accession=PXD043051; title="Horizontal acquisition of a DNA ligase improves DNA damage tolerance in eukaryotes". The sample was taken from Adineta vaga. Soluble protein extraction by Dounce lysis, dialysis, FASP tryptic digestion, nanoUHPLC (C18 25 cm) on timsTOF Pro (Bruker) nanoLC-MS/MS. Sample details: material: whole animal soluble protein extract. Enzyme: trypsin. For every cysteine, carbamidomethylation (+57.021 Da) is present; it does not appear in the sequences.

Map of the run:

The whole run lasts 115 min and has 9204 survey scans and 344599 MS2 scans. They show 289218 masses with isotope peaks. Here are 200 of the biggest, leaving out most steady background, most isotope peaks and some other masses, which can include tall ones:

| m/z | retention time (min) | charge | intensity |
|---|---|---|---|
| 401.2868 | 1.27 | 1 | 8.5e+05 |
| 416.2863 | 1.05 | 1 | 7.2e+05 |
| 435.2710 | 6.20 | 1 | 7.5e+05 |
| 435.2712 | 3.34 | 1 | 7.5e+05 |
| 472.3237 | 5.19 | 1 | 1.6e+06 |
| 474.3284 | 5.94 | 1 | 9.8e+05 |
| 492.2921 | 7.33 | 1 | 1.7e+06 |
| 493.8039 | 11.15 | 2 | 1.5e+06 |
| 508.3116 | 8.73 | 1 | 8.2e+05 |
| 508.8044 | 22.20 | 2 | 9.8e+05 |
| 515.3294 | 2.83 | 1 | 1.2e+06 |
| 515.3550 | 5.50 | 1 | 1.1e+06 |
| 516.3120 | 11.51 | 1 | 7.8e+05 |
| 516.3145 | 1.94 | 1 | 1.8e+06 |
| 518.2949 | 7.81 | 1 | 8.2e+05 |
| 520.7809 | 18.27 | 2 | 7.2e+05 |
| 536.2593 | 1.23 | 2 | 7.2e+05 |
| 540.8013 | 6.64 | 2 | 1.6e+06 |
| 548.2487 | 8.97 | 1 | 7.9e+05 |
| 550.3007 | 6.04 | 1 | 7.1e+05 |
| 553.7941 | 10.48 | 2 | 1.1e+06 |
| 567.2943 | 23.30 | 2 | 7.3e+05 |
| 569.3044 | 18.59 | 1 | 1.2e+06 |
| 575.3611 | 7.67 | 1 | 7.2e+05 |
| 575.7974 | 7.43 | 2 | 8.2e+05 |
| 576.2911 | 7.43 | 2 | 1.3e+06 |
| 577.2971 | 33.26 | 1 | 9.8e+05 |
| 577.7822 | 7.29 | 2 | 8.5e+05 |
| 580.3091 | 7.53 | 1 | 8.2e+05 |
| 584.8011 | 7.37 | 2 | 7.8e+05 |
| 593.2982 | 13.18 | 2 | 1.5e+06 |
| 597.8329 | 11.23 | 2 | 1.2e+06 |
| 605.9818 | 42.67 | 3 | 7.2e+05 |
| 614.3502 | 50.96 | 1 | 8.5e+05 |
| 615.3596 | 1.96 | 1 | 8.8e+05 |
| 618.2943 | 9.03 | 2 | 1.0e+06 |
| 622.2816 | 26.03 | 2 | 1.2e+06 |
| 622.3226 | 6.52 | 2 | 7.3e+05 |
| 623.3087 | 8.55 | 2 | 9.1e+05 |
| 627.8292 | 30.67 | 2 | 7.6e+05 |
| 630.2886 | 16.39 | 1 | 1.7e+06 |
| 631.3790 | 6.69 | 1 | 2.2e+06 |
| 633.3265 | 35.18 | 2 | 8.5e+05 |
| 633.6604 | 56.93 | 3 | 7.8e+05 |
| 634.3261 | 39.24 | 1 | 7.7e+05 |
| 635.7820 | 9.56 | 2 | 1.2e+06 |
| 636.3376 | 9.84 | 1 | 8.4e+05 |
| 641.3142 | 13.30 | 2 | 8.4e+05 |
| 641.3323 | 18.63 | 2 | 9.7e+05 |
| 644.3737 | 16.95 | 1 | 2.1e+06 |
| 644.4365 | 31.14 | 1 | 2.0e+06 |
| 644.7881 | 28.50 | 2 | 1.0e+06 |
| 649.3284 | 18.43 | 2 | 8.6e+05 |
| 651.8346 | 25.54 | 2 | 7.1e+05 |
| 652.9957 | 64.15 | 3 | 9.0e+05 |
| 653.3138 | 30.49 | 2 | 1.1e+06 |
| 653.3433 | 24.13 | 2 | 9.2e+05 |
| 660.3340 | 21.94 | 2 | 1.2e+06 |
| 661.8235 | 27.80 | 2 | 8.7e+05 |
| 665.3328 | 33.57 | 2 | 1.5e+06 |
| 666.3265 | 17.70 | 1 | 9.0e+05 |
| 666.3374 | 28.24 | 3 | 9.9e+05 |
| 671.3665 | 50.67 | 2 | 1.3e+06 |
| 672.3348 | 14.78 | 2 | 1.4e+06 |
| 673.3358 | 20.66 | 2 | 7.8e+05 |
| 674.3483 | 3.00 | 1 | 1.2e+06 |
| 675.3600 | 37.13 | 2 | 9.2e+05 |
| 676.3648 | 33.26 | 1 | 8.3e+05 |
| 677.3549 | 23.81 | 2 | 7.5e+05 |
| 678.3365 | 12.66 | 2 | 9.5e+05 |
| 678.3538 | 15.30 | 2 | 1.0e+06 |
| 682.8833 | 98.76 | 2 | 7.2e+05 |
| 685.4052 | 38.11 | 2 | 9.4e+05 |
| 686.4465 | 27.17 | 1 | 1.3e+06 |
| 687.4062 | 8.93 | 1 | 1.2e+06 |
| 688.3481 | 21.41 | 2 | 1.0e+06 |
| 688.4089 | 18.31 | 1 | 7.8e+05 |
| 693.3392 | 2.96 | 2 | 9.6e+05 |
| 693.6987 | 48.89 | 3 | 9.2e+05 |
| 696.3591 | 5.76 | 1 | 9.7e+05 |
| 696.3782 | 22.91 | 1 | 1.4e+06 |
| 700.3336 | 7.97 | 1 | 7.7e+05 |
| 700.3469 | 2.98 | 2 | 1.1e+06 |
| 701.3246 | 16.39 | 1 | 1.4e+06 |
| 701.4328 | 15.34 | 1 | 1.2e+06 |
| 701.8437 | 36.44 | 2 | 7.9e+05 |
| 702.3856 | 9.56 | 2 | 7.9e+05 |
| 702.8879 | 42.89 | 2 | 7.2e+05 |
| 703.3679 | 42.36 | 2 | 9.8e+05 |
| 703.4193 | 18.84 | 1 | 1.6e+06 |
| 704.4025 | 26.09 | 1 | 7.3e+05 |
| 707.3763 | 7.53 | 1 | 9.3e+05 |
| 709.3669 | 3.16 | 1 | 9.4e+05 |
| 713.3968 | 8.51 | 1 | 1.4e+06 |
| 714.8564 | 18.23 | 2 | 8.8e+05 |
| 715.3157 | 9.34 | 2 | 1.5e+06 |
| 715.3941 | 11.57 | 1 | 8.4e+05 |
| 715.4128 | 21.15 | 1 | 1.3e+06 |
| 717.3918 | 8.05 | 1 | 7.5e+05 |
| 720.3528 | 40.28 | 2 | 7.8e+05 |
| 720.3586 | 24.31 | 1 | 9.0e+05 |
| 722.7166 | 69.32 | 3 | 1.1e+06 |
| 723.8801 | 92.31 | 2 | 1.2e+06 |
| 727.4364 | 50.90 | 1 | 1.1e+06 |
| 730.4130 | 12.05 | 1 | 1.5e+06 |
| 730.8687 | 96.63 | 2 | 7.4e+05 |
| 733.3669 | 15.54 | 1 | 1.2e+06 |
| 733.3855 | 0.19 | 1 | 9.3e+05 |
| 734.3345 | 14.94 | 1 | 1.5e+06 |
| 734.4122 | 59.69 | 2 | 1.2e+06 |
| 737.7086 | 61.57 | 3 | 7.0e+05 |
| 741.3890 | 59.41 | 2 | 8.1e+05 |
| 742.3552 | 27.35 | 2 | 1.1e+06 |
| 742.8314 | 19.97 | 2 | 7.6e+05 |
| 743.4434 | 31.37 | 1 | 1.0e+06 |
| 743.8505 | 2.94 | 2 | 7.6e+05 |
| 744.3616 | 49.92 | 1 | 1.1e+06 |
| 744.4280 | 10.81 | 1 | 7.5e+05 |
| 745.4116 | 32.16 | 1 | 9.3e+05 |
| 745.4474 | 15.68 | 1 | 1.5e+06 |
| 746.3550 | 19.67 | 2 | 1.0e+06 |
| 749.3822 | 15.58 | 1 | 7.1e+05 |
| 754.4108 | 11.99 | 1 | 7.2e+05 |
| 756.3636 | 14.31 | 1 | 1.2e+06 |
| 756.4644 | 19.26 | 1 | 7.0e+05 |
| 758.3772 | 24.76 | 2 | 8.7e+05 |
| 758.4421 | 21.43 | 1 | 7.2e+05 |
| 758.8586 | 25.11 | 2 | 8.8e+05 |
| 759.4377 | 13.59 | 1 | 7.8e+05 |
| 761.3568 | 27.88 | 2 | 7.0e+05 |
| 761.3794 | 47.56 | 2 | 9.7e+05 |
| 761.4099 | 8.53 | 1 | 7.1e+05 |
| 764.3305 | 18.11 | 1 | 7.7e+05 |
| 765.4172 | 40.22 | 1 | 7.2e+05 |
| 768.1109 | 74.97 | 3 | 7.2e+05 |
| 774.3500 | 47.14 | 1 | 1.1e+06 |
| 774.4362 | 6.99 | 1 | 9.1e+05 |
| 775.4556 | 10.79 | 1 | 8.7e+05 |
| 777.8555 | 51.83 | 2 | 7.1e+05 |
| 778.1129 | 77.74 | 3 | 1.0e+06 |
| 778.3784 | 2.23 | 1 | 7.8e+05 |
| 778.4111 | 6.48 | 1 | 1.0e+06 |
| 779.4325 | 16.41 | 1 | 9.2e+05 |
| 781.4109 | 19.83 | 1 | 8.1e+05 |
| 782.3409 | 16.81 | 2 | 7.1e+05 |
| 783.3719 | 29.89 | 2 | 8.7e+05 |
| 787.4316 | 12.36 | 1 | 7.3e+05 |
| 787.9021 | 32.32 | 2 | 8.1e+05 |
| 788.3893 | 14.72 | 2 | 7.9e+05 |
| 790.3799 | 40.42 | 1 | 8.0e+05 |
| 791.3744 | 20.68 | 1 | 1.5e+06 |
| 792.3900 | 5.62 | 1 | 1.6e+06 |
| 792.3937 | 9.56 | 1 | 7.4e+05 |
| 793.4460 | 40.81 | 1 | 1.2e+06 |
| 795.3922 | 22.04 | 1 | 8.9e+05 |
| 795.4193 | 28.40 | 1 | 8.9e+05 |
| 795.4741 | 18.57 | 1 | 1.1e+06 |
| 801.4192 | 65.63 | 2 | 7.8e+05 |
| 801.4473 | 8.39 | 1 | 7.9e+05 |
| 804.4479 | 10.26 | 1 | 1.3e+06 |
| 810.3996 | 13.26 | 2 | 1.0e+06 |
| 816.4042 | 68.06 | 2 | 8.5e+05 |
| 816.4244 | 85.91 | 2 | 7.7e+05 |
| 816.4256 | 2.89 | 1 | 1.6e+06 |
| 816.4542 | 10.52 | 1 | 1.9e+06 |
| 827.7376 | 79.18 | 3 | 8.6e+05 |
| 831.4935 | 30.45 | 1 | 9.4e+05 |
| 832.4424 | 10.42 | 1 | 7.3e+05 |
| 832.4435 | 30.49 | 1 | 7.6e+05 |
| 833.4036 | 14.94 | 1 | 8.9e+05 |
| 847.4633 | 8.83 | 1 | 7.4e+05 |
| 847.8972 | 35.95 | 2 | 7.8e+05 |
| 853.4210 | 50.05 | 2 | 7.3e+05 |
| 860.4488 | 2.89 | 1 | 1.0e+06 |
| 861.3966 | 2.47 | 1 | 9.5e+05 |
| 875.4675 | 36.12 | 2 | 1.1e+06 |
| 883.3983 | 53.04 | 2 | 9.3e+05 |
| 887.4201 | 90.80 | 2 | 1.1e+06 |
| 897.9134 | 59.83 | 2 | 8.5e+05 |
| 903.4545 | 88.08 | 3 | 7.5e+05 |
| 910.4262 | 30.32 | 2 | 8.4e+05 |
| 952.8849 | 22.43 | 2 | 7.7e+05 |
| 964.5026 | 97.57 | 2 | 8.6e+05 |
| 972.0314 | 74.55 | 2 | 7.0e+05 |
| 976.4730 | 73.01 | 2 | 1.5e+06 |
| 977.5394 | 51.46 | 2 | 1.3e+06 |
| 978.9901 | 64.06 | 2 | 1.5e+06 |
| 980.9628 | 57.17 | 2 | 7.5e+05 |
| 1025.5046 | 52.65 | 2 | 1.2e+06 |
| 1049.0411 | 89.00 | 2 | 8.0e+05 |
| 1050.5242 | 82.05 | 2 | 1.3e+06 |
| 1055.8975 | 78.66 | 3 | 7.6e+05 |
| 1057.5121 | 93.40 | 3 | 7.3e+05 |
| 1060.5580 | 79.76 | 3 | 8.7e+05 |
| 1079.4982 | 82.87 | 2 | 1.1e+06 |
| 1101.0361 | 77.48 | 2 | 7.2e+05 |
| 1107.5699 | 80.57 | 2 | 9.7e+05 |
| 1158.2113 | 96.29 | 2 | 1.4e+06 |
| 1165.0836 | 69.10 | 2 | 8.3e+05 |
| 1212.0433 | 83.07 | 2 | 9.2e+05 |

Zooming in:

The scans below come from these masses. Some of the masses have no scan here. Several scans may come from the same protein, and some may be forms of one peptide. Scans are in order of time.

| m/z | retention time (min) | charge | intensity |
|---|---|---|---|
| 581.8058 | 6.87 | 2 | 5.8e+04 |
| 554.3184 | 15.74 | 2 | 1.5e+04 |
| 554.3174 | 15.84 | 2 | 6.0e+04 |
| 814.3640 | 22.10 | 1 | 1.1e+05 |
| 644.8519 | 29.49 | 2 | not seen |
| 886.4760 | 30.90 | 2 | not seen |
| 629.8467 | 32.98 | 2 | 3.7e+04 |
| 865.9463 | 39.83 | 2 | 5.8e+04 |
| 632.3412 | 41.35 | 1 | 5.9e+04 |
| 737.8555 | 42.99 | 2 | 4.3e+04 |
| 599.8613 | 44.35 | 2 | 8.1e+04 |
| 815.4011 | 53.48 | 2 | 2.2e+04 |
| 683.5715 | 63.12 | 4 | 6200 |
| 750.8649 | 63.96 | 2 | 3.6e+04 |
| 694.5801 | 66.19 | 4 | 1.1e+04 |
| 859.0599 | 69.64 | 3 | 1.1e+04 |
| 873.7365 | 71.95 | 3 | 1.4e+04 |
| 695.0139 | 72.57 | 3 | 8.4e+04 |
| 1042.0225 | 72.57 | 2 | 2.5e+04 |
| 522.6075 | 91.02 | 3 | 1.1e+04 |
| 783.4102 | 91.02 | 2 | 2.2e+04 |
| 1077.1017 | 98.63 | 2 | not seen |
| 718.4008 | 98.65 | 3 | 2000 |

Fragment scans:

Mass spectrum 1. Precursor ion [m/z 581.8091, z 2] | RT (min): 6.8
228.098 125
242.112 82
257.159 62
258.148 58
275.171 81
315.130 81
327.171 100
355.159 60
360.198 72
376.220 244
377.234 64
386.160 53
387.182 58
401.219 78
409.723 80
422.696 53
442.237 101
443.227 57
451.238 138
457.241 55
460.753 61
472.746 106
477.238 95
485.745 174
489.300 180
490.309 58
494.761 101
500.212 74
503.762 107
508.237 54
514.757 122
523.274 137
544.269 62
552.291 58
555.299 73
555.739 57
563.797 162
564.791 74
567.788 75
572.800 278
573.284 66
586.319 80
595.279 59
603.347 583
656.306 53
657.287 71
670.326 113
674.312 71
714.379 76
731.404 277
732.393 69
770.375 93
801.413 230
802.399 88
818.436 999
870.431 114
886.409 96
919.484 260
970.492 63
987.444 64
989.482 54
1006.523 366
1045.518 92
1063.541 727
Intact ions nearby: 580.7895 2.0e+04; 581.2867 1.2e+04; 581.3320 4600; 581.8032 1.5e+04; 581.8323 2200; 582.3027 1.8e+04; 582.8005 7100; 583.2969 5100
Best match: VGSTSQNITQK - 0.99
Source protein: RNA helicase (EDS130_LOCUS27481, A0A814ZAA9, Adineta ricciae)
Ion assignments: 275.171 is y2, 376.220 is y3, 489.300 is y4, 603.347 is y5, 731.404 is y6, 818.436 is y7, 409.723 is y7^2, 919.484 is y8, 1006.523 is y9, 503.762 is y9^2, 1063.541 is y10, 674.312 is b7, 257.159 is y2-18, 258.148 is y2-17, 586.319 is y5-17, 714.379 is y6-17, 801.413 is y7-17, 451.238 is y8-18^2, 989.482 is y9-17, 494.761 is y9-18^2, 1045.518 is y10-18, 523.274 is y10-18^2, 327.171 is b4-18, 656.306 is b7-18, 657.287 is b7-17, 770.375 is b8-17, 870.431 is b9-18, 572.800 is precursor-18^2, 443.227 is int(SQNI), 457.241 is int(QNIT)

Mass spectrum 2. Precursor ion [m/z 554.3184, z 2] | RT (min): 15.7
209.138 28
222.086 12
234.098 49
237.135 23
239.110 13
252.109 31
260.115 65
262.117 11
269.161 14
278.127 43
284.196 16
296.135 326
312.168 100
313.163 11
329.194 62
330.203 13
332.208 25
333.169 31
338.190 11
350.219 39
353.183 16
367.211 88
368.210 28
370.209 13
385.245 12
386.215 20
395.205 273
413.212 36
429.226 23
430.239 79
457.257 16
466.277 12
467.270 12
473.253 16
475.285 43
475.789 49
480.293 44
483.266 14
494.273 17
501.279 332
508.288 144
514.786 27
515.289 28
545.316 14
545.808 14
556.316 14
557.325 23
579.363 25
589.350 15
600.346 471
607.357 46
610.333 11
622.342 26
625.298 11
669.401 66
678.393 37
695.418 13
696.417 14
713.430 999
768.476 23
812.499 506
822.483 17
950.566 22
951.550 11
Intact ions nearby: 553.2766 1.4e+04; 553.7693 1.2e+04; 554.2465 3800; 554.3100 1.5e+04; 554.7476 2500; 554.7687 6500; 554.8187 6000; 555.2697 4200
Best match: GTHVLVATPGR - 0.99
Source protein: RNA helicase (EDS130_LOCUS27481, A0A814ZAA9, Adineta ricciae)
Ion assignments: 329.194 is y3, 430.239 is y4, 501.279 is y5, 600.346 is y6, 713.430 is y7, 812.499 is y8, 475.285 is y9^2, 296.135 is b3, 395.205 is b4, 508.288 is b5, 607.357 is b6, 678.393 is b7, 312.168 is y3-17, 413.212 is y4-17, 483.266 is y5-18, 695.418 is y7-18, 466.277 is y9-18^2, 278.127 is b3-18, 589.350 is b6-18, 367.211 is a4, 480.293 is a5, 579.363 is a6, 545.316 is precursor-18^2, 545.808 is precursor-17^2, 209.138 is int(HV-28), 237.135 is int(HV), 284.196 is int(LVA), 350.219 is int(HVL), 385.245 is int(LVAT), 475.789 is y9^2 M+1

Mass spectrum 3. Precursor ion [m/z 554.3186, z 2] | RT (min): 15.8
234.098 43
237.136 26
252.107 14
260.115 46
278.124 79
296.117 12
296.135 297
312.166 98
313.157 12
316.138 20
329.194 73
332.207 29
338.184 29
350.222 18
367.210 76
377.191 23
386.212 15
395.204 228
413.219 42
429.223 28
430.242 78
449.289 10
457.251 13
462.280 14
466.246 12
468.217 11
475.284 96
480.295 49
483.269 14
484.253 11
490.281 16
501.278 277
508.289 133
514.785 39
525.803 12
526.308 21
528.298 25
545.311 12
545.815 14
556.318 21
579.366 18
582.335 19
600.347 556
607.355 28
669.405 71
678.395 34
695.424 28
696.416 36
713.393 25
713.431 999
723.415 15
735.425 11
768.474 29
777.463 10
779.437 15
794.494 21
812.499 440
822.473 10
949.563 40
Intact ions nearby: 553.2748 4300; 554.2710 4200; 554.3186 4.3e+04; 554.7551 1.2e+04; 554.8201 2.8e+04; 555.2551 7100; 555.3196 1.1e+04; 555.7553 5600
Same precursor as scan 2 and at about the same time. Shared peaks include scan 2's b7, y3, y4, y5, y6, y7, y8 and y9^2.
Best match: GTHVLVATPGR - 0.99
Source protein: RNA helicase (EDS130_LOCUS27481, A0A814ZAA9, Adineta ricciae)
Ion assignments: 329.194 is y3, 430.242 is y4, 501.278 is y5, 600.347 is y6, 713.431 is y7, 812.499 is y8, 949.563 is y9, 475.284 is y9^2, 525.803 is y10^2, 296.135 is b3, 395.204 is b4, 508.289 is b5, 607.355 is b6, 678.395 is b7, 779.437 is b8, 312.166 is y3-17, 413.219 is y4-17, 483.269 is y5-18, 484.253 is y5-17, 582.335 is y6-18, 695.424 is y7-18, 794.494 is y8-18, 278.124 is b3-18, 377.191 is b4-18, 490.281 is b5-18, 367.210 is a4, 480.295 is a5, 579.366 is a6, 545.311 is precursor-18^2, 237.136 is int(HV), 338.184 is int(THV), 449.289 is int(HVLV), 545.815 is precursor-18^2 M+1

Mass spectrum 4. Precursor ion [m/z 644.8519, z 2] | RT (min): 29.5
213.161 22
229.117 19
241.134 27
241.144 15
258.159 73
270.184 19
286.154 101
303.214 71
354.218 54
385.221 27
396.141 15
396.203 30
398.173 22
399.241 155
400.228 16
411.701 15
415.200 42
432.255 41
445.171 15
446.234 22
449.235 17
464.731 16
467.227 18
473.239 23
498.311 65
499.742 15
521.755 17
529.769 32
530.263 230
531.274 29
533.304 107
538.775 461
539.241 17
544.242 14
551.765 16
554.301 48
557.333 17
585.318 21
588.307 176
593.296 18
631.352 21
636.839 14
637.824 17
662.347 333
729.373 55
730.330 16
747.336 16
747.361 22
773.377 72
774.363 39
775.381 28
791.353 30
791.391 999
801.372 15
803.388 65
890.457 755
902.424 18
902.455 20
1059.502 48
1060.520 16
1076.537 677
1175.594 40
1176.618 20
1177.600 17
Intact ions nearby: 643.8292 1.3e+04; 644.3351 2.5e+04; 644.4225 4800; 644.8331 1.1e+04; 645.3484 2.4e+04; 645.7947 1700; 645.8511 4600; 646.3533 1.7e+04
Best match: IVWVEETEKR - 0.99
Source protein: a variant or close relative of RNA helicase (EDS130_LOCUS27481, A0A814ZAA9, Adineta ricciae)
Ion assignments: 303.214 is y2, 432.255 is y3, 533.304 is y4, 662.347 is y5, 791.391 is y6, 396.203 is y6^2, 890.457 is y7, 1076.537 is y8, 538.775 is y8^2, 1175.594 is y9, 588.307 is y9^2, 213.161 is b2, 399.241 is b3, 498.311 is b4, 773.377 is y6-18, 774.363 is y6-17, 1059.502 is y8-17, 529.769 is y8-18^2, 530.263 is y8-17^2, 229.117 is int(VE), 258.159 is int(VW-28), 286.154 is int(VW), 385.221 is int(VWV), 415.200 is int(WVE), 544.242 is int(WVEE)

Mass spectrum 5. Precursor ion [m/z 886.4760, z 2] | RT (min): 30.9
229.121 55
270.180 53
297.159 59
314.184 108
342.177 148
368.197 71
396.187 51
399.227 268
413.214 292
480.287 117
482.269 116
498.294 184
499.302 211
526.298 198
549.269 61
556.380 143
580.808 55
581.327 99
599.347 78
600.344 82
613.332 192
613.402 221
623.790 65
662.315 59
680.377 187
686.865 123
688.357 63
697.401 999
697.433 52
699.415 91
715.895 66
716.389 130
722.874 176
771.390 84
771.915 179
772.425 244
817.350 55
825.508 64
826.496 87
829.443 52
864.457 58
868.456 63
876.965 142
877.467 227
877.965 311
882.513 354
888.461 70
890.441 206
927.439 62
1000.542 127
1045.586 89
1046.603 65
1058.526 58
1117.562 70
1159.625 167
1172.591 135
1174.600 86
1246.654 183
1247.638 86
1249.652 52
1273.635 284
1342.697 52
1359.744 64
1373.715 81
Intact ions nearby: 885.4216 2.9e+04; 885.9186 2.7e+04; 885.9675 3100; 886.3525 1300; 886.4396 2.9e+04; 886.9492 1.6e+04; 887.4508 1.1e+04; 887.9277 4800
Best match: NNVTLANYGKPTPVQR - 0.95
Source protein: RNA helicase (EDS130_LOCUS27481, A0A814ZAA9, Adineta ricciae)
Ion assignments: 499.302 is y4, 600.344 is y5, 697.401 is y6, 825.508 is y7, 882.513 is y8, 1045.586 is y9, 1159.625 is y10, 772.425 is y14^2, 829.443 is y15^2, 613.332 is b6, 890.441 is b8, 1172.591 is b11, 1273.635 is b12, 482.269 is y4-17, 680.377 is y6-17, 1058.526 is b10-17, 877.467 is precursor-18^2, 877.965 is precursor-17^2
Likely co-fragmented peptide: EVVAVTGDGTNDGPALKK (2+), giving 229.121 is b2, 399.227 is b4, 498.294 is b5, 556.380 is y5, 613.402 is y6, 771.390 is b8, 1000.542 is y10

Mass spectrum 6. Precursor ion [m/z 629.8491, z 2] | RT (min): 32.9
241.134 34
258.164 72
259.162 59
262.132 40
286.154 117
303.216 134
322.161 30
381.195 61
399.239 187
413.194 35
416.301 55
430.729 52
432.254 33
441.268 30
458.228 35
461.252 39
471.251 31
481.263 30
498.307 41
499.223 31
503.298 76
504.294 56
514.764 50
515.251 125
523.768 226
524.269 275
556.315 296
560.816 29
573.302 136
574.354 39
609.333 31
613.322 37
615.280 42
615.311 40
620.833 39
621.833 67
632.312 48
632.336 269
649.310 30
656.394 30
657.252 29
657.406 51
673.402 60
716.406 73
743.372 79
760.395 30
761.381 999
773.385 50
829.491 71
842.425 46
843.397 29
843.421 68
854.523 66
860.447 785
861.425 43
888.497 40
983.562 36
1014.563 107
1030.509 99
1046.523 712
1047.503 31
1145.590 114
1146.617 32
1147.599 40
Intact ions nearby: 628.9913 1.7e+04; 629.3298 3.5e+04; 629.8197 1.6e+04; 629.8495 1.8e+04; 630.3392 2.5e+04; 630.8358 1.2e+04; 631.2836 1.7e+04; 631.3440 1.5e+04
Best match: IVWVEEAEKR - 0.99
Source protein: RNA helicase (EDS130_LOCUS27481, A0A814ZAA9, Adineta ricciae)
Ion assignments: 303.216 is y2, 432.254 is y3, 503.298 is y4, 632.336 is y5, 761.381 is y6, 381.195 is y6^2, 860.447 is y7, 430.729 is y7^2, 1046.523 is y8, 523.768 is y8^2, 1145.590 is y9, 573.302 is y9^2, 399.239 is b3, 498.307 is b4, 615.311 is y5-17, 743.372 is y6-18, 842.425 is y7-18, 843.421 is y7-17, 514.764 is y8-18^2, 515.251 is y8-17^2, 609.333 is b5-18, 620.833 is precursor-18^2, 286.154 is int(VW), 458.228 is int(EAEK), 524.269 is y8^2 M+1
Likely co-fragmented peptide: FPGQLNADLRK (2+), giving 416.301 is y3, 716.406 is y6, 829.491 is y7, 843.397 is b8

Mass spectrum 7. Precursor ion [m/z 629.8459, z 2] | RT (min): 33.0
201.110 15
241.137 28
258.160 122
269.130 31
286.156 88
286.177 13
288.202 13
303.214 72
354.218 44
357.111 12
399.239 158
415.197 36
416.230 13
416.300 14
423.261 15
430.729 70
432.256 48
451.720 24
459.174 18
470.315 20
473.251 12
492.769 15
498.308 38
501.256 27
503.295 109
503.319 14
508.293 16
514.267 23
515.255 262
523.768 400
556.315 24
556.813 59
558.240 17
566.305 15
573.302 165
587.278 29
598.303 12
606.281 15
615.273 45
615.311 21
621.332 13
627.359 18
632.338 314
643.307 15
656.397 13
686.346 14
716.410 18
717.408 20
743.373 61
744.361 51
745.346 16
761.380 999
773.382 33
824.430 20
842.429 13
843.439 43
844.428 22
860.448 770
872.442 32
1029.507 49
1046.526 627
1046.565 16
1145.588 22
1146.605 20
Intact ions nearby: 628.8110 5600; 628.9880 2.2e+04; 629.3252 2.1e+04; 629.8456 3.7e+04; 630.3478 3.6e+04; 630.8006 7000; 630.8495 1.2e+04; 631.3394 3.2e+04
Same precursor as scan 6 and at about the same time. Shared peaks include that scan's y5, y6, y7, y7^2, y8, y8^2, y9 and y9^2.
Best match: IVWVEEAEKR - 0.99
Source protein: RNA helicase (EDS130_LOCUS27481, A0A814ZAA9, Adineta ricciae)
Ion assignments: 303.214 is y2, 432.256 is y3, 503.295 is y4, 632.338 is y5, 761.380 is y6, 860.448 is y7, 430.729 is y7^2, 1046.526 is y8, 523.768 is y8^2, 1145.588 is y9, 573.302 is y9^2, 399.239 is b3, 498.308 is b4, 615.311 is y5-17, 743.373 is y6-18, 744.361 is y6-17, 842.429 is y7-18, 1029.507 is y8-17, 515.255 is y8-17^2, 470.315 is a4, 621.332 is precursor-17^2, 258.160 is int(VW-28), 286.156 is int(VW), 415.197 is int(WVE), 459.174 is int(EEAE), 514.267 is int(VWVE)

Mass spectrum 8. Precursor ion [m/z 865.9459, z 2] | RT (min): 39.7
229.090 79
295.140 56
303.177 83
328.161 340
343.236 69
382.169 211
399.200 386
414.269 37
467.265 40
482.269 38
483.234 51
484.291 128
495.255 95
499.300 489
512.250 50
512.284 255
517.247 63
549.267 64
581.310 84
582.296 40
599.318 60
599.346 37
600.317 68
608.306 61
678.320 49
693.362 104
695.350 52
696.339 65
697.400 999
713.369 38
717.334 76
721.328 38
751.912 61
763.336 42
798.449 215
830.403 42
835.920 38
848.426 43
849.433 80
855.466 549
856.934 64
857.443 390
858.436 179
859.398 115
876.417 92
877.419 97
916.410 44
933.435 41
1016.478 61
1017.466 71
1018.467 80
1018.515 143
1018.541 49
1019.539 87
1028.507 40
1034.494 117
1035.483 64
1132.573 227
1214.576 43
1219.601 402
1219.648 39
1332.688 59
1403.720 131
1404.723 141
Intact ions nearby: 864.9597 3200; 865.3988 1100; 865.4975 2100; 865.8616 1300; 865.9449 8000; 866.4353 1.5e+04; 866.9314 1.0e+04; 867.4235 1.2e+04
Best match: unknown

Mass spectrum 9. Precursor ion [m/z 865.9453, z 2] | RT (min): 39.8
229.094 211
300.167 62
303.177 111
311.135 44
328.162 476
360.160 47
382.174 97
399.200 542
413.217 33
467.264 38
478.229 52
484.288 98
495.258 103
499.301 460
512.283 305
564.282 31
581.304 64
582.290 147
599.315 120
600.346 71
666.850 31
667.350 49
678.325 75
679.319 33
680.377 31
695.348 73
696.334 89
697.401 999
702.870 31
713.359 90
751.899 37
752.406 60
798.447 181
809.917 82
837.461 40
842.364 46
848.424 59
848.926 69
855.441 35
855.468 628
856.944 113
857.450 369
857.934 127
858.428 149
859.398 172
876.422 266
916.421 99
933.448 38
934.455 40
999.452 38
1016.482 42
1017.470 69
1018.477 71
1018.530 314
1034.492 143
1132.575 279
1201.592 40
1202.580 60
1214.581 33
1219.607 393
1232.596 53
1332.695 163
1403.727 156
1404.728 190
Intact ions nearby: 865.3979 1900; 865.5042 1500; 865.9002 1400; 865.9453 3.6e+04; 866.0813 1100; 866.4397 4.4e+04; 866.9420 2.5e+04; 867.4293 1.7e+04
Best match: no peptide assigned

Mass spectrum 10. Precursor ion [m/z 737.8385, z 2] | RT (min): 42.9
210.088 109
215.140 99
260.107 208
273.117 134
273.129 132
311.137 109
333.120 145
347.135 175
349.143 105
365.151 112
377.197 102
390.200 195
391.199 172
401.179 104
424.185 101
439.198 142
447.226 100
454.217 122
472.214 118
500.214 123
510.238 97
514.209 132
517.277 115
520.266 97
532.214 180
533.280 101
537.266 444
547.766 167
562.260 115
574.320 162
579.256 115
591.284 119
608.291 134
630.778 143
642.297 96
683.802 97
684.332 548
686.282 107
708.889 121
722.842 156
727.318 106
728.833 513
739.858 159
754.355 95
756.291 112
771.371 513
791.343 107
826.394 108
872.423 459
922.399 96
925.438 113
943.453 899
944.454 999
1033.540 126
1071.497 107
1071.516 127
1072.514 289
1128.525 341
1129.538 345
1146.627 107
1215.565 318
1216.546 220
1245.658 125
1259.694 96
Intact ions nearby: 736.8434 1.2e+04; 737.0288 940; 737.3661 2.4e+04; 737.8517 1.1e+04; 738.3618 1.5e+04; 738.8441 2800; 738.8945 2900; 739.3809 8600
Best match: AGM(ox)AGQATSFFNEK - 0.99
Source protein: RNA helicase (EDS130_LOCUS27481, A0A814ZAA9, Adineta ricciae)
Ion assignments: 390.200 is y3, 537.266 is y4, 684.332 is y5, 771.371 is y6, 872.423 is y7, 943.453 is y8, 1071.516 is y9, 1128.525 is y10, 347.135 is b4, 532.214 is b6, 791.343 is b9, 754.355 is y6-17, 925.438 is y8-18, 591.284 is y11-18^2, 514.209 is b6-18, 686.282 is b8-18, 728.833 is precursor-18^2, 944.454 is y8 M+1

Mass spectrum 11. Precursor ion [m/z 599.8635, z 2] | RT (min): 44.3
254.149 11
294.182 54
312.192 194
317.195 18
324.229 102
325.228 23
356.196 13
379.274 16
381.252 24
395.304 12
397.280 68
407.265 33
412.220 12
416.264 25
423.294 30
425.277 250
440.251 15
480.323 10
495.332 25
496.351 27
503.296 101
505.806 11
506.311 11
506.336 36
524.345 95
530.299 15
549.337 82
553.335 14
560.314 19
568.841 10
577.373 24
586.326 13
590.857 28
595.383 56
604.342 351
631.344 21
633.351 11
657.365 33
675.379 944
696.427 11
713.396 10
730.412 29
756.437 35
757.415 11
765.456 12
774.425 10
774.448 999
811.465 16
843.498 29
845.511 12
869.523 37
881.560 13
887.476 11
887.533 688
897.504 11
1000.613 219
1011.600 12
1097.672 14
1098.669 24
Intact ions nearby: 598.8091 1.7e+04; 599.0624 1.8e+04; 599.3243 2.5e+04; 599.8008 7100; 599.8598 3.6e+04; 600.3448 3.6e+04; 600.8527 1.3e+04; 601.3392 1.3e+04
Best match: TPILVATSVAAR - 0.99
Source protein: RNA helicase (EDS130_LOCUS27481, A0A814ZAA9, Adineta ricciae)
Ion assignments: 317.195 is y3, 416.264 is y4, 503.296 is y5, 604.342 is y6, 675.379 is y7, 774.448 is y8, 887.533 is y9, 1000.613 is y10, 1097.672 is y11, 549.337 is y11^2, 312.192 is b3, 425.277 is b4, 524.345 is b5, 595.383 is b6, 696.427 is b7, 586.326 is y6-18, 657.365 is y7-18, 756.437 is y8-18, 757.415 is y8-17, 869.523 is y9-18, 294.182 is b3-18, 407.265 is b4-18, 506.336 is b5-18, 577.373 is b6-18, 765.456 is b8-18, 397.280 is a4, 496.351 is a5, 590.857 is precursor-18^2, 324.229 is int(PIL), 423.294 is int(PILV)

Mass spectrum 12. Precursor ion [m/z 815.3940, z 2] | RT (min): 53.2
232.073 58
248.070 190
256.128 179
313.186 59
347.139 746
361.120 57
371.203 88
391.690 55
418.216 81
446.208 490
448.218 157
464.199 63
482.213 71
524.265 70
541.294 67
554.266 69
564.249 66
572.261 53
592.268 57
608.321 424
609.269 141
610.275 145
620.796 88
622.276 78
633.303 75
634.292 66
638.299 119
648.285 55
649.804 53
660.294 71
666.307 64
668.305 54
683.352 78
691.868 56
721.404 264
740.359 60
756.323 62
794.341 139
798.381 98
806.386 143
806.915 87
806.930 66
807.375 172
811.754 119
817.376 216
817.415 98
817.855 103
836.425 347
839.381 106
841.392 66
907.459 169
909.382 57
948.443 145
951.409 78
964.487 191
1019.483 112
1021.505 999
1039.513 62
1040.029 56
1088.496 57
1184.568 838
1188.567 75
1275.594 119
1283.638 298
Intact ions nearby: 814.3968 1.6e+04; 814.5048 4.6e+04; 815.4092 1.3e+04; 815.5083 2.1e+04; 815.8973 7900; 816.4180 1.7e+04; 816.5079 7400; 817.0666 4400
Best match: SCVVYGGADIGFQTR - 0.99
Source protein: RNA helicase (EDS130_LOCUS27481, A0A814ZAA9, Adineta ricciae)
Ion assignments: 608.321 is y5, 721.404 is y6, 836.425 is y7, 907.459 is y8, 964.487 is y9, 1021.505 is y10, 1184.568 is y11, 1283.638 is y12, 248.070 is b2, 347.139 is b3, 446.208 is b4, 609.269 is b5, 794.341 is b8, 909.382 is b9, 683.352 is y13-17^2, 648.285 is b6-18, 806.386 is precursor-18^2

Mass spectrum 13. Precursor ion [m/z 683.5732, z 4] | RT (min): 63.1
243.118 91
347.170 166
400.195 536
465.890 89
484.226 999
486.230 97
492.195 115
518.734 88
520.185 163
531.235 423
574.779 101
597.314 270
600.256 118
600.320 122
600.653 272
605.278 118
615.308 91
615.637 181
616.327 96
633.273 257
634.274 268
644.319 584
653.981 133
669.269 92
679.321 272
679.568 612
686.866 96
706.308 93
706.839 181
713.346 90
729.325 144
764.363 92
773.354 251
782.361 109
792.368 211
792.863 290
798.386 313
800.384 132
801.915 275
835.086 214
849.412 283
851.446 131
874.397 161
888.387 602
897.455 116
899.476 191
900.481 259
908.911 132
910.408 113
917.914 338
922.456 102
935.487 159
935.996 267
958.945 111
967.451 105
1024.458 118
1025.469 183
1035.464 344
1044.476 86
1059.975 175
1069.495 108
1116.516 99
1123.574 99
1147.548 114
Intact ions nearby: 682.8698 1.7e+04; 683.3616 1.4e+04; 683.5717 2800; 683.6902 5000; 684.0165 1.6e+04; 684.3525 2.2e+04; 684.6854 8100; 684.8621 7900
Best match: RGADMLEDFLGNHQYSVNSIHGDR - 0.99
Source protein: a variant or close relative of RNA helicase (EDS130_LOCUS27481, A0A814ZAA9, Adineta ricciae)
Ion assignments: 347.170 is y3, 484.226 is y4, 597.314 is y5, 798.386 is y7, 897.455 is y8, 1147.548 is y10, 706.839 is y12^2, 792.368 is y14^2, 922.456 is y16^2, 615.308 is y16^3, 1044.476 is y18^2, 400.195 is b4, 531.235 is b5, 644.319 is b6, 773.354 is b7, 888.387 is b8, 1035.464 is b9, 574.779 is b10^2, 486.230 is b13^3, 792.863 is b14^2, 874.397 is b15^2, 917.914 is b16^2, 967.451 is b17^2, 1024.458 is b18^2, 908.911 is b16-18^2, 958.945 is b17-17^2, 616.327 is a6, 679.321 is precursor-17^4, 615.637 is y16^3 M+1, 679.568 is precursor-17^4 M+1

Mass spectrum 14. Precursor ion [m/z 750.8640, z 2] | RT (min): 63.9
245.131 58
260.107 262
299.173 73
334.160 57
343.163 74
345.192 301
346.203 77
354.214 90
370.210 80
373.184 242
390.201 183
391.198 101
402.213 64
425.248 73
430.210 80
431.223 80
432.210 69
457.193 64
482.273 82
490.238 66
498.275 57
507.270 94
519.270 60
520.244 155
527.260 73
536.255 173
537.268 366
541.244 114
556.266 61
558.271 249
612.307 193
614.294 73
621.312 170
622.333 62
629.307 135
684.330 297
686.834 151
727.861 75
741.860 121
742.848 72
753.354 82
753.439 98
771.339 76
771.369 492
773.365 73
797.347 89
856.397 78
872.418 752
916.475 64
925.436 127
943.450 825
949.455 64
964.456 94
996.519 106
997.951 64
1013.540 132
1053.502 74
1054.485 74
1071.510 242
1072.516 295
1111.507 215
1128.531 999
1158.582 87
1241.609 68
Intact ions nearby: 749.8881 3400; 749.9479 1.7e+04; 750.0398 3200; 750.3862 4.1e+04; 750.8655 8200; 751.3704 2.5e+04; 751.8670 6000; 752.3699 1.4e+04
Best match: AGMLGQATSFFNEK - 0.99
Source protein: a variant or close relative of RNA helicase (EDS130_LOCUS27481, A0A814ZAA9, Adineta ricciae)
Ion assignments: 390.201 is y3, 537.268 is y4, 684.330 is y5, 771.369 is y6, 872.418 is y7, 943.450 is y8, 1071.510 is y9, 536.255 is y9^2, 1128.531 is y10, 1241.609 is y11, 621.312 is y11^2, 686.834 is y12^2, 260.107 is b3, 373.184 is b4, 430.210 is b5, 558.271 is b6, 629.307 is b7, 964.456 is b10, 1111.507 is b11, 520.244 is y4-17, 753.354 is y6-18, 925.436 is y8-18, 1053.502 is y9-18, 1054.485 is y9-17, 527.260 is y9-18^2, 556.266 is y10-17^2, 612.307 is y11-18^2, 541.244 is b6-17, 345.192 is a4, 741.860 is precursor-18^2, 245.131 is int(ML), 299.173 is int(LGQ), 370.210 is int(LGQA), 1072.516 is y9 M+1

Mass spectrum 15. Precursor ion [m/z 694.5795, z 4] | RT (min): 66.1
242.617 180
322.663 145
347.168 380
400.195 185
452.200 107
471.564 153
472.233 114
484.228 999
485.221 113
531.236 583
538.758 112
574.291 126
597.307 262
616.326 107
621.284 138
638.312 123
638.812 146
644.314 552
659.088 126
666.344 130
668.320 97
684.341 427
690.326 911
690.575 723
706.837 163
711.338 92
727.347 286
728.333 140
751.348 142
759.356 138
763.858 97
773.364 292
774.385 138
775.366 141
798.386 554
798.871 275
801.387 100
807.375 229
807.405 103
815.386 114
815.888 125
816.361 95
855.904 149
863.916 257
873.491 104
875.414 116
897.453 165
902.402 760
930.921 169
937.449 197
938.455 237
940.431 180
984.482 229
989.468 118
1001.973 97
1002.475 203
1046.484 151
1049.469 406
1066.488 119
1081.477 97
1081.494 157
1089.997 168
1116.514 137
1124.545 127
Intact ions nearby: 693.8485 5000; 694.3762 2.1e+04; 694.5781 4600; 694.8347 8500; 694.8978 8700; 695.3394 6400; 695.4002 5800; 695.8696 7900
Best match: not identified

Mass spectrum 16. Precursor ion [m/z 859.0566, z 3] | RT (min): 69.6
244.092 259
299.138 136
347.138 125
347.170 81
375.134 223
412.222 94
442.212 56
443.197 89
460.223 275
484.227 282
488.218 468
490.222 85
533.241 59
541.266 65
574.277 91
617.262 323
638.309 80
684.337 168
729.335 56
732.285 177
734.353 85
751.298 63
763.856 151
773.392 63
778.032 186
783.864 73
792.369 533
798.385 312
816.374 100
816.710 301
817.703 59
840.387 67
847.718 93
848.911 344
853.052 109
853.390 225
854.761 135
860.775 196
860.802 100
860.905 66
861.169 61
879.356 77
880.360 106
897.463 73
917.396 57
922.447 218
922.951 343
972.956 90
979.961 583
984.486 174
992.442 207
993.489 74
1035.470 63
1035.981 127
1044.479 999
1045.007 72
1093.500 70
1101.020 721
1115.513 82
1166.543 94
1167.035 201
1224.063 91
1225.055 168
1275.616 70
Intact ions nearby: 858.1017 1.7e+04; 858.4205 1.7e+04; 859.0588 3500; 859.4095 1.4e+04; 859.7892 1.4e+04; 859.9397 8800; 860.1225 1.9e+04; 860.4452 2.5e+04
Compared with scan 13, this peptide measures about 156.12 Da lighter. Shared peaks include that scan's y3, y4, y7, y8, y14^2, y16^2 and y18^2. Shifted by that mass: scan 13's b8 to 732.285 (b7 here), b9 to 879.356 (b8 here).
Best match: GADMLEDFLGNHQYSVNSIHGDR - 0.99
Source protein: a variant or close relative of RNA helicase (EDS130_LOCUS27481, A0A814ZAA9, Adineta ricciae)
Ion assignments: 347.170 is y3, 484.227 is y4, 684.337 is y6, 798.385 is y7, 897.463 is y8, 984.486 is y9, 574.277 is y10^2, 1275.616 is y11, 638.309 is y11^2, 763.856 is y13^2, 792.369 is y14^2, 848.911 is y15^2, 922.447 is y16^2, 979.961 is y17^2, 1044.479 is y18^2, 1101.020 is y19^2, 1166.543 is y20^2, 778.032 is y20^3, 1224.063 is y21^2, 816.374 is y21^3, 244.092 is b3, 375.134 is b4, 488.218 is b5, 617.262 is b6, 732.285 is b7, 879.356 is b8, 992.442 is b9, 783.864 is y14-17^2, 1035.470 is y18-18^2, 347.138 is a4, 460.223 is a5, 853.052 is precursor-18^3, 853.390 is precursor-17^3, 922.951 is y16^2 M+1, 1167.035 is y20^2 M+1

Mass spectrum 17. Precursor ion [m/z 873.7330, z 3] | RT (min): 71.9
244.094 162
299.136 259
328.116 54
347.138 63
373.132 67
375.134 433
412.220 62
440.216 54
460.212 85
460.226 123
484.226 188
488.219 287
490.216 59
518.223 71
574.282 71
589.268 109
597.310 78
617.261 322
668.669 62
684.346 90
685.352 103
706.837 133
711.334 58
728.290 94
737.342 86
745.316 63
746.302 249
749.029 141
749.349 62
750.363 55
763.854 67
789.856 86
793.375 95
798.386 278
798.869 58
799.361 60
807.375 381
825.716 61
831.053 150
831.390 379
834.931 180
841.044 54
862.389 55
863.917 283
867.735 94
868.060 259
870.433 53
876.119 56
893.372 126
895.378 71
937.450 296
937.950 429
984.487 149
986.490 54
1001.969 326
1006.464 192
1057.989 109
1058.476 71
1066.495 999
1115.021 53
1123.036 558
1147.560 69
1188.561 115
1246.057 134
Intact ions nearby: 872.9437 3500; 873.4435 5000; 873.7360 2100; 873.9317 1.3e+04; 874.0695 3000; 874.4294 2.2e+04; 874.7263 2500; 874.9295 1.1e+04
Best match: no confident match

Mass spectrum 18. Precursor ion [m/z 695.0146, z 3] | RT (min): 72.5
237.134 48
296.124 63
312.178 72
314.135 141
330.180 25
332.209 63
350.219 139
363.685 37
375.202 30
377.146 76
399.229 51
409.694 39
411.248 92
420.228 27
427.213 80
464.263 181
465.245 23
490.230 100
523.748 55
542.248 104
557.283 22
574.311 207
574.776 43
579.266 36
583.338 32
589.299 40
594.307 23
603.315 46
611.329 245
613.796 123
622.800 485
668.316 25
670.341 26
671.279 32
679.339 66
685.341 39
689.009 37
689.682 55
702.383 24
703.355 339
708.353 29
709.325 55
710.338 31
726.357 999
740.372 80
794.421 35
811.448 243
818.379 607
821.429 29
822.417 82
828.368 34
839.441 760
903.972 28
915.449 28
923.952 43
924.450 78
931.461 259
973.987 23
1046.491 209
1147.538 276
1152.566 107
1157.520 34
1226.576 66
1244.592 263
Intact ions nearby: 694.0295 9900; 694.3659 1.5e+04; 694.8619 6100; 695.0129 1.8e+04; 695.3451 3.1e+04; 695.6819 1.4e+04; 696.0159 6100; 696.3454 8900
Best match: HVINFDLPTDIDEYVHR - 0.99
Source protein: RNA helicase (EDS130_LOCUS27481, A0A814ZAA9, Adineta ricciae)
Ion assignments: 312.178 is y2, 411.248 is y3, 574.311 is y4, 703.355 is y5, 818.379 is y6, 409.694 is y6^2, 931.461 is y7, 1046.491 is y8, 523.748 is y8^2, 1147.538 is y9, 1244.592 is y10, 622.800 is y10^2, 679.339 is y11^2, 923.952 is y15^2, 237.134 is b2, 350.219 is b3, 464.263 is b4, 611.329 is b5, 726.357 is b6, 363.685 is b6^2, 839.441 is b7, 420.228 is b7^2, 1152.566 is b10, 557.283 is y4-17, 685.341 is y5-18, 1226.576 is y10-18, 613.796 is y10-18^2, 670.341 is y11-18^2, 915.449 is y15-17^2, 332.209 is b3-18, 594.307 is b5-17, 708.353 is b6-18, 709.325 is b6-17, 821.429 is b7-18, 822.417 is b7-17, 583.338 is a5, 811.448 is a7, 689.009 is precursor-18^3, 296.124 is int(PTD-18), 314.135 is int(PTD), 375.202 is int(INF), 377.146 is int(NFD), 490.230 is int(INFD), 542.248 is int(PTDID), 924.450 is y15^2 M+1

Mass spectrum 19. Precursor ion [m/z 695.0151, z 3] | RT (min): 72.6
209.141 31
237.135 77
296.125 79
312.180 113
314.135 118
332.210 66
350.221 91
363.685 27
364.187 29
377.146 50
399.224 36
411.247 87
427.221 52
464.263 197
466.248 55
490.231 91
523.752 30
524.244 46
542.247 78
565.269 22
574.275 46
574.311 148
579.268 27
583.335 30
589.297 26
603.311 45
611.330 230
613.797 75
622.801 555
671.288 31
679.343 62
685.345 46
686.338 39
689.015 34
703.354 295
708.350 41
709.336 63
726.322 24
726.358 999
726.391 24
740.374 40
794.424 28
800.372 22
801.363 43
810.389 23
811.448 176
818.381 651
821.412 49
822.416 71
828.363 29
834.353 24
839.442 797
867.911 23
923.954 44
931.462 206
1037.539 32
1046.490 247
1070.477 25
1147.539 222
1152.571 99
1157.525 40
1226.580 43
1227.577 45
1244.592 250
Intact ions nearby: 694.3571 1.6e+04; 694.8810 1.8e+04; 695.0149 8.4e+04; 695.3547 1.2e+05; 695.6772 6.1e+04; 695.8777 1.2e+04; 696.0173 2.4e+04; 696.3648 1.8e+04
Same precursor as scan 18 and at about the same time. Shared peaks include that scan's y7, y8, y8^2, y9, y10, y10^2, y11^2 and y15^2.
Best match: HVINFDLPTDIDEYVHR - 0.99
Source protein: RNA helicase (EDS130_LOCUS27481, A0A814ZAA9, Adineta ricciae)
Ion assignments: 312.180 is y2, 411.247 is y3, 574.311 is y4, 703.354 is y5, 818.381 is y6, 931.462 is y7, 1046.490 is y8, 523.752 is y8^2, 1147.539 is y9, 574.275 is y9^2, 1244.592 is y10, 622.801 is y10^2, 679.343 is y11^2, 810.389 is y13^2, 923.954 is y15^2, 237.135 is b2, 350.221 is b3, 464.263 is b4, 611.330 is b5, 726.358 is b6, 363.685 is b6^2, 839.442 is b7, 1037.539 is b9, 1152.571 is b10, 685.345 is y5-18, 800.372 is y6-18, 565.269 is y9-18^2, 1226.580 is y10-18, 1227.577 is y10-17, 613.797 is y10-18^2, 332.210 is b3-18, 708.350 is b6-18, 709.336 is b6-17, 822.416 is b7-17, 209.141 is a2, 583.335 is a5, 811.448 is a7, 689.015 is precursor-18^3, 296.125 is int(PTD-18), 314.135 is int(PTD), 377.146 is int(NFD), 427.221 is int(DLPT), 490.231 is int(INFD), 542.247 is int(PTDID), 671.288 is int(PTDIDE)

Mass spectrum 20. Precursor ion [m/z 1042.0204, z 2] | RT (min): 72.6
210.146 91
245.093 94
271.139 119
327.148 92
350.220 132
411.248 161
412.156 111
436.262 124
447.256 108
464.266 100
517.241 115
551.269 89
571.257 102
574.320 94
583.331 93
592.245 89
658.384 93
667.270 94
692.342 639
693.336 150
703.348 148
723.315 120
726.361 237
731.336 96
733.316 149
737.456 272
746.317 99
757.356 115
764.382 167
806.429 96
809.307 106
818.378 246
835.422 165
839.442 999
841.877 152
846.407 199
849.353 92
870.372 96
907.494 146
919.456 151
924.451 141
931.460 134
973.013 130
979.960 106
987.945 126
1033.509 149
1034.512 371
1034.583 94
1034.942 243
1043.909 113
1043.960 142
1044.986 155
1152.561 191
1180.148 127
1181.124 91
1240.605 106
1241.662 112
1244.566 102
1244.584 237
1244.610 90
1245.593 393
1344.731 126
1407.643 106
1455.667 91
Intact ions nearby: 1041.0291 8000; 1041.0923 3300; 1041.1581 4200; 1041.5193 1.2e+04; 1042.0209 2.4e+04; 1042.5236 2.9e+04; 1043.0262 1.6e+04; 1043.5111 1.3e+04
Same neutral mass as scan 19, in a different charge state and at about the same time. Shared peaks include scan 19's b7, b10, y3, y4, y5, y6, y7 and y10.
Best match: HVINFDLPTDIDEYVHR - 0.99
Source protein: RNA helicase (EDS130_LOCUS27481, A0A814ZAA9, Adineta ricciae)
Ion assignments: 411.248 is y3, 574.320 is y4, 703.348 is y5, 818.378 is y6, 931.460 is y7, 1244.584 is y10, 350.220 is b3, 464.266 is b4, 726.361 is b6, 839.442 is b7, 1152.561 is b10, 1455.667 is y12-17, 919.456 is b8-17, 1033.509 is precursor-17^2

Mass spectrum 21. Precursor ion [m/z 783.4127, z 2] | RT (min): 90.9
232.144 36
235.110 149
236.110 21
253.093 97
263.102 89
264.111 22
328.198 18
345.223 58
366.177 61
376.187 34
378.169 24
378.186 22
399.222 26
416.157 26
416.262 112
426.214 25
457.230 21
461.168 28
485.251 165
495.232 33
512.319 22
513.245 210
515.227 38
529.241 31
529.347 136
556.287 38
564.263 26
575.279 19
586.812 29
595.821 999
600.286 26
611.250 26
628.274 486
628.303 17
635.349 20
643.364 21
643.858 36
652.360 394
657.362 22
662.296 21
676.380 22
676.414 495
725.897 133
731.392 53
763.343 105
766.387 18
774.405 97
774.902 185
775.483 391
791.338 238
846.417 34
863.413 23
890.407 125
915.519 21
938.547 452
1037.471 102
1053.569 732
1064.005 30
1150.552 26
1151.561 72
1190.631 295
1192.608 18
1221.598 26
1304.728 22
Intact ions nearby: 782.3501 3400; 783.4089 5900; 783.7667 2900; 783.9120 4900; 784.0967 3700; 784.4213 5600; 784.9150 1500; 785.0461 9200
Best match: DFLHDYVFLAIGR - 0.99
Source protein: RNA helicase (EDS130_LOCUS27481, A0A814ZAA9, Adineta ricciae)
Ion assignments: 232.144 is y2, 345.223 is y3, 416.262 is y4, 529.347 is y5, 676.414 is y6, 775.483 is y7, 938.547 is y8, 1053.569 is y9, 1190.631 is y10, 595.821 is y10^2, 652.360 is y11^2, 725.897 is y12^2, 263.102 is b2, 376.187 is b3, 513.245 is b4, 628.274 is b5, 791.338 is b6, 890.407 is b7, 1037.471 is b8, 1150.552 is b9, 1221.598 is b10, 328.198 is y3-17, 512.319 is y5-17, 586.812 is y10-18^2, 643.364 is y11-18^2, 495.232 is b4-18, 235.110 is a2, 485.251 is a4, 763.343 is a6, 774.405 is precursor-18^2, 774.902 is precursor-17^2, 253.093 is int(HD), 366.177 is int(LHD), 378.169 is int(DYV), 416.157 is int(HDY), 515.227 is int(HDYV), 529.241 is int(LHDY)

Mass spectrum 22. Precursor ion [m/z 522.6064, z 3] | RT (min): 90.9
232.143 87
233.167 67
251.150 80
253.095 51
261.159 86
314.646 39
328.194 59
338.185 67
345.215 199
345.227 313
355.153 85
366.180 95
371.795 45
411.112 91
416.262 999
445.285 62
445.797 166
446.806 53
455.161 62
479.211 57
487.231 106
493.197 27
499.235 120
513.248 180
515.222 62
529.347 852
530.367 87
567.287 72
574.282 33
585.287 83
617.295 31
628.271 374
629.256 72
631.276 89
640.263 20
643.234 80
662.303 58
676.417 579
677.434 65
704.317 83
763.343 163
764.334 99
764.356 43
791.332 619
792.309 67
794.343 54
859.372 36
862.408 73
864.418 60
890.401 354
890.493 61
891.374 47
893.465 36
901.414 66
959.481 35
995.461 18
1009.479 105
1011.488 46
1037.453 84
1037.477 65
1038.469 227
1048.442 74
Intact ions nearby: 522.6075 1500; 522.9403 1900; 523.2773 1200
The same neutral mass as scan 21, in a different charge state and at about the same time. The peaks in common include that scan's b6, b7, b8, y2, y3, y4, y5 and y6.
Best match: DFLHDYVFLAIGR - 0.99
Source protein: RNA helicase (EDS130_LOCUS27481, A0A814ZAA9, Adineta ricciae)
Ion assignments: 232.143 is y2, 345.227 is y3, 416.262 is y4, 529.347 is y5, 676.417 is y6, 513.248 is b4, 628.271 is b5, 314.646 is b5^2, 791.332 is b6, 890.401 is b7, 1037.477 is b8, 328.194 is y3-17, 763.343 is a6, 862.408 is a7, 1009.479 is a8, 233.167 is int(FL-28), 251.150 is int(LH), 253.095 is int(HD), 261.159 is int(FL), 366.180 is int(LHD), 445.285 is int(FLAI)

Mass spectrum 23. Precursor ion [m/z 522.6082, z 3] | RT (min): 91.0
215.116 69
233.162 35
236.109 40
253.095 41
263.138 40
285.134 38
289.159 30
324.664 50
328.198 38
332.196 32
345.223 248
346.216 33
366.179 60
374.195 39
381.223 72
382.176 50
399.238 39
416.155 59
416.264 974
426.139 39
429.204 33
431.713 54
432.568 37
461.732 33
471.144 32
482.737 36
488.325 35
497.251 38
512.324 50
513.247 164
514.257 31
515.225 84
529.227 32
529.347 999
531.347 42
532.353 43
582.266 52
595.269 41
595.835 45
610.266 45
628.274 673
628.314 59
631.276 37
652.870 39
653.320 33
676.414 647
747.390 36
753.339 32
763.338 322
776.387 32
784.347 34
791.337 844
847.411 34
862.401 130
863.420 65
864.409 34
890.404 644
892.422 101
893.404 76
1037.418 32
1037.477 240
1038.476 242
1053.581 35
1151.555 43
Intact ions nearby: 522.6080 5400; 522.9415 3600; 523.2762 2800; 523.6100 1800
The same precursor as scan 22 and at about the same time. Recurring here: that scan's b5, b6, b7, b8, y3, y4, y5 and y6.
Best match: DFLHDYVFLAIGR - 0.99
Source protein: RNA helicase (EDS130_LOCUS27481, A0A814ZAA9, Adineta ricciae)
Ion assignments: 345.223 is y3, 416.264 is y4, 529.347 is y5, 676.414 is y6, 1053.581 is y9, 513.247 is b4, 628.274 is b5, 791.337 is b6, 890.404 is b7, 1037.477 is b8, 215.116 is y2-17, 328.198 is y3-17, 399.238 is y4-17, 512.324 is y5-17, 610.266 is b5-18, 763.338 is a6, 253.095 is int(HD), 263.138 is int(YV), 332.196 is int(FLA), 366.179 is int(LHD), 416.155 is int(HDY), 515.225 is int(HDYV), 1038.476 is b8 M+1

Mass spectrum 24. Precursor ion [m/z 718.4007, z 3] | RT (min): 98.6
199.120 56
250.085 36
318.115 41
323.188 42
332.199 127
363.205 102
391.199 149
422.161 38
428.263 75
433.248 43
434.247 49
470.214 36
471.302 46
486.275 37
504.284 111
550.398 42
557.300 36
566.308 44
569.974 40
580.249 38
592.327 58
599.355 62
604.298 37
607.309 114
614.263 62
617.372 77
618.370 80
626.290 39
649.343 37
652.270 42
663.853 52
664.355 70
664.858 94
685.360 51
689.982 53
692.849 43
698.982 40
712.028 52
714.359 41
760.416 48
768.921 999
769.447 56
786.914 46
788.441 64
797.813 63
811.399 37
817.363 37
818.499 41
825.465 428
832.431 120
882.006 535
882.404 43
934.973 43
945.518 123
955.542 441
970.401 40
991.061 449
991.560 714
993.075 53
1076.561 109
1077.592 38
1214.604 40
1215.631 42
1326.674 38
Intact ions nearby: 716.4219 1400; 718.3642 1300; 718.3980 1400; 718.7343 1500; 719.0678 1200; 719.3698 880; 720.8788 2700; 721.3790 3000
Best match: TAAFLLPILHMIFQEGPVR - 0.99
Source protein: a variant or close relative of RNA helicase (EDS130_LOCUS27481, A0A814ZAA9, Adineta ricciae)
Ion assignments: 428.263 is y4, 557.300 is y5, 685.360 is y6, 832.431 is y7, 945.518 is y8, 1076.561 is y9, 607.309 is y10^2, 663.853 is y11^2, 768.921 is y13^2, 825.465 is y14^2, 882.006 is y15^2, 955.542 is y16^2, 991.061 is y17^2, 391.199 is b4, 504.284 is b5, 617.372 is b6, 760.416 is y13-17^2, 486.275 is b5-18, 599.355 is b6-18, 363.205 is a4, 332.199 is int(AFL), 592.327 is int(PILHM), 664.355 is y11^2 M+1, 664.858 is y11^2 M+2, 991.560 is y17^2 M+1

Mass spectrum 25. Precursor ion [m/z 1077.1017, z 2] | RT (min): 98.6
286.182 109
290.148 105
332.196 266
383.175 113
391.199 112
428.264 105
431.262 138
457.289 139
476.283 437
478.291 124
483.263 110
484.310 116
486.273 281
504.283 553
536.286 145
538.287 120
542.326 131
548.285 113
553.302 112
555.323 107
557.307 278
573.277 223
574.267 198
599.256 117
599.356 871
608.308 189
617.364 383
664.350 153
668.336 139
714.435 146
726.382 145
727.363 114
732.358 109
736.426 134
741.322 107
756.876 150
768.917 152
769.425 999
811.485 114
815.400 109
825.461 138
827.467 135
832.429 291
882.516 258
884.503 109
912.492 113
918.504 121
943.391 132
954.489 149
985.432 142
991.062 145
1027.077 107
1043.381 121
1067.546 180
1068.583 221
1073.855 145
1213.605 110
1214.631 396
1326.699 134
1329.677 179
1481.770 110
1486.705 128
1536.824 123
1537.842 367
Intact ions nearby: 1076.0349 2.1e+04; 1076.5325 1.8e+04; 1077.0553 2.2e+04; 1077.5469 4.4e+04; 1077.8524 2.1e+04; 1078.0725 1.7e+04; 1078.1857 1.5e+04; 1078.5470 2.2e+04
The same neutral mass as scan 24, at another charge and at about the same time. The peaks in common include that scan's b5, b6, y4, y5, y7, y13^2, y14^2 and y17^2.
Best match: TAAFLLPILHMIFQEGPVR - 0.99
Source protein: a variant or close relative of RNA helicase (EDS130_LOCUS27481, A0A814ZAA9, Adineta ricciae)
Ion assignments: 428.264 is y4, 557.307 is y5, 832.429 is y7, 1213.605 is y10, 1326.699 is y11, 1536.824 is y13, 768.917 is y13^2, 825.461 is y14^2, 991.062 is y17^2, 391.199 is b4, 504.283 is b5, 617.364 is b6, 668.336 is y6-17, 815.400 is y7-17, 486.273 is b5-18, 599.356 is b6-18, 476.283 is a5, 1068.583 is precursor-17^2, 290.148 is int(AAF), 332.196 is int(AFL)

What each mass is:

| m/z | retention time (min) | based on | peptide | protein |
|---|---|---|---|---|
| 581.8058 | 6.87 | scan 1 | VGSTSQNITQK | RNA helicase (A0A814ZAA9) |
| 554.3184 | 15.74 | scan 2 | GTHVLVATPGR | RNA helicase (A0A814ZAA9) |
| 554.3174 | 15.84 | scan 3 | GTHVLVATPGR | RNA helicase (A0A814ZAA9) |
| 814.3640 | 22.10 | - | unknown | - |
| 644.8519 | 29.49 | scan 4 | IVWVEETEKR | a variant or close relative of RNA helicase (A0A814ZAA9) |
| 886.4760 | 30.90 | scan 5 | NNVTLANYGKPTPVQR | RNA helicase (A0A814ZAA9) |
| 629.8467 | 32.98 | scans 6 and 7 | IVWVEEAEKR | RNA helicase (A0A814ZAA9) |
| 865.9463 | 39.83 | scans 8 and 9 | unknown | - |
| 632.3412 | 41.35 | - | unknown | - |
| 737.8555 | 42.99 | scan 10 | AGM(ox)AGQATSFFNEK | RNA helicase (A0A814ZAA9) |
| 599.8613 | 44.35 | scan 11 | TPILVATSVAAR | RNA helicase (A0A814ZAA9) |
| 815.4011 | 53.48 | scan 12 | SCVVYGGADIGFQTR | RNA helicase (A0A814ZAA9) |
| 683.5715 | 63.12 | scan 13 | RGADMLEDFLGNHQYSVNSIHGDR | a variant or close relative of RNA helicase (A0A814ZAA9) |
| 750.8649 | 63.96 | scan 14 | AGMLGQATSFFNEK | a variant or close relative of RNA helicase (A0A814ZAA9) |
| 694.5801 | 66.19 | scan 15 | unknown | - |
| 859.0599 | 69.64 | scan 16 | GADMLEDFLGNHQYSVNSIHGDR | a variant or close relative of RNA helicase (A0A814ZAA9) |
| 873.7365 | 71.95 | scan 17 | unknown | - |
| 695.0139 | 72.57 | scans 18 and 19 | HVINFDLPTDIDEYVHR | RNA helicase (A0A814ZAA9) |
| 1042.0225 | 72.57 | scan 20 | HVINFDLPTDIDEYVHR | RNA helicase (A0A814ZAA9) |
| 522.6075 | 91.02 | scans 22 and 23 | DFLHDYVFLAIGR | RNA helicase (A0A814ZAA9) |
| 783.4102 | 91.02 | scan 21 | DFLHDYVFLAIGR | RNA helicase (A0A814ZAA9) |
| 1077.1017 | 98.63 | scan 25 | TAAFLLPILHMIFQEGPVR | a variant or close relative of RNA helicase (A0A814ZAA9) |
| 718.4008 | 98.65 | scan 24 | TAAFLLPILHMIFQEGPVR | a variant or close relative of RNA helicase (A0A814ZAA9) |

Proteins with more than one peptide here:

- Scans 1, 2, 3, 4, 5, 6, 7, 10, 11, 12, 13, 14, 16, 18, 19, 20, 21, 22, 23, 24 and 25: 14 peptides of RNA helicase (EDS130_LOCUS27481, A0A814ZAA9, Adineta ricciae) or of its close relatives.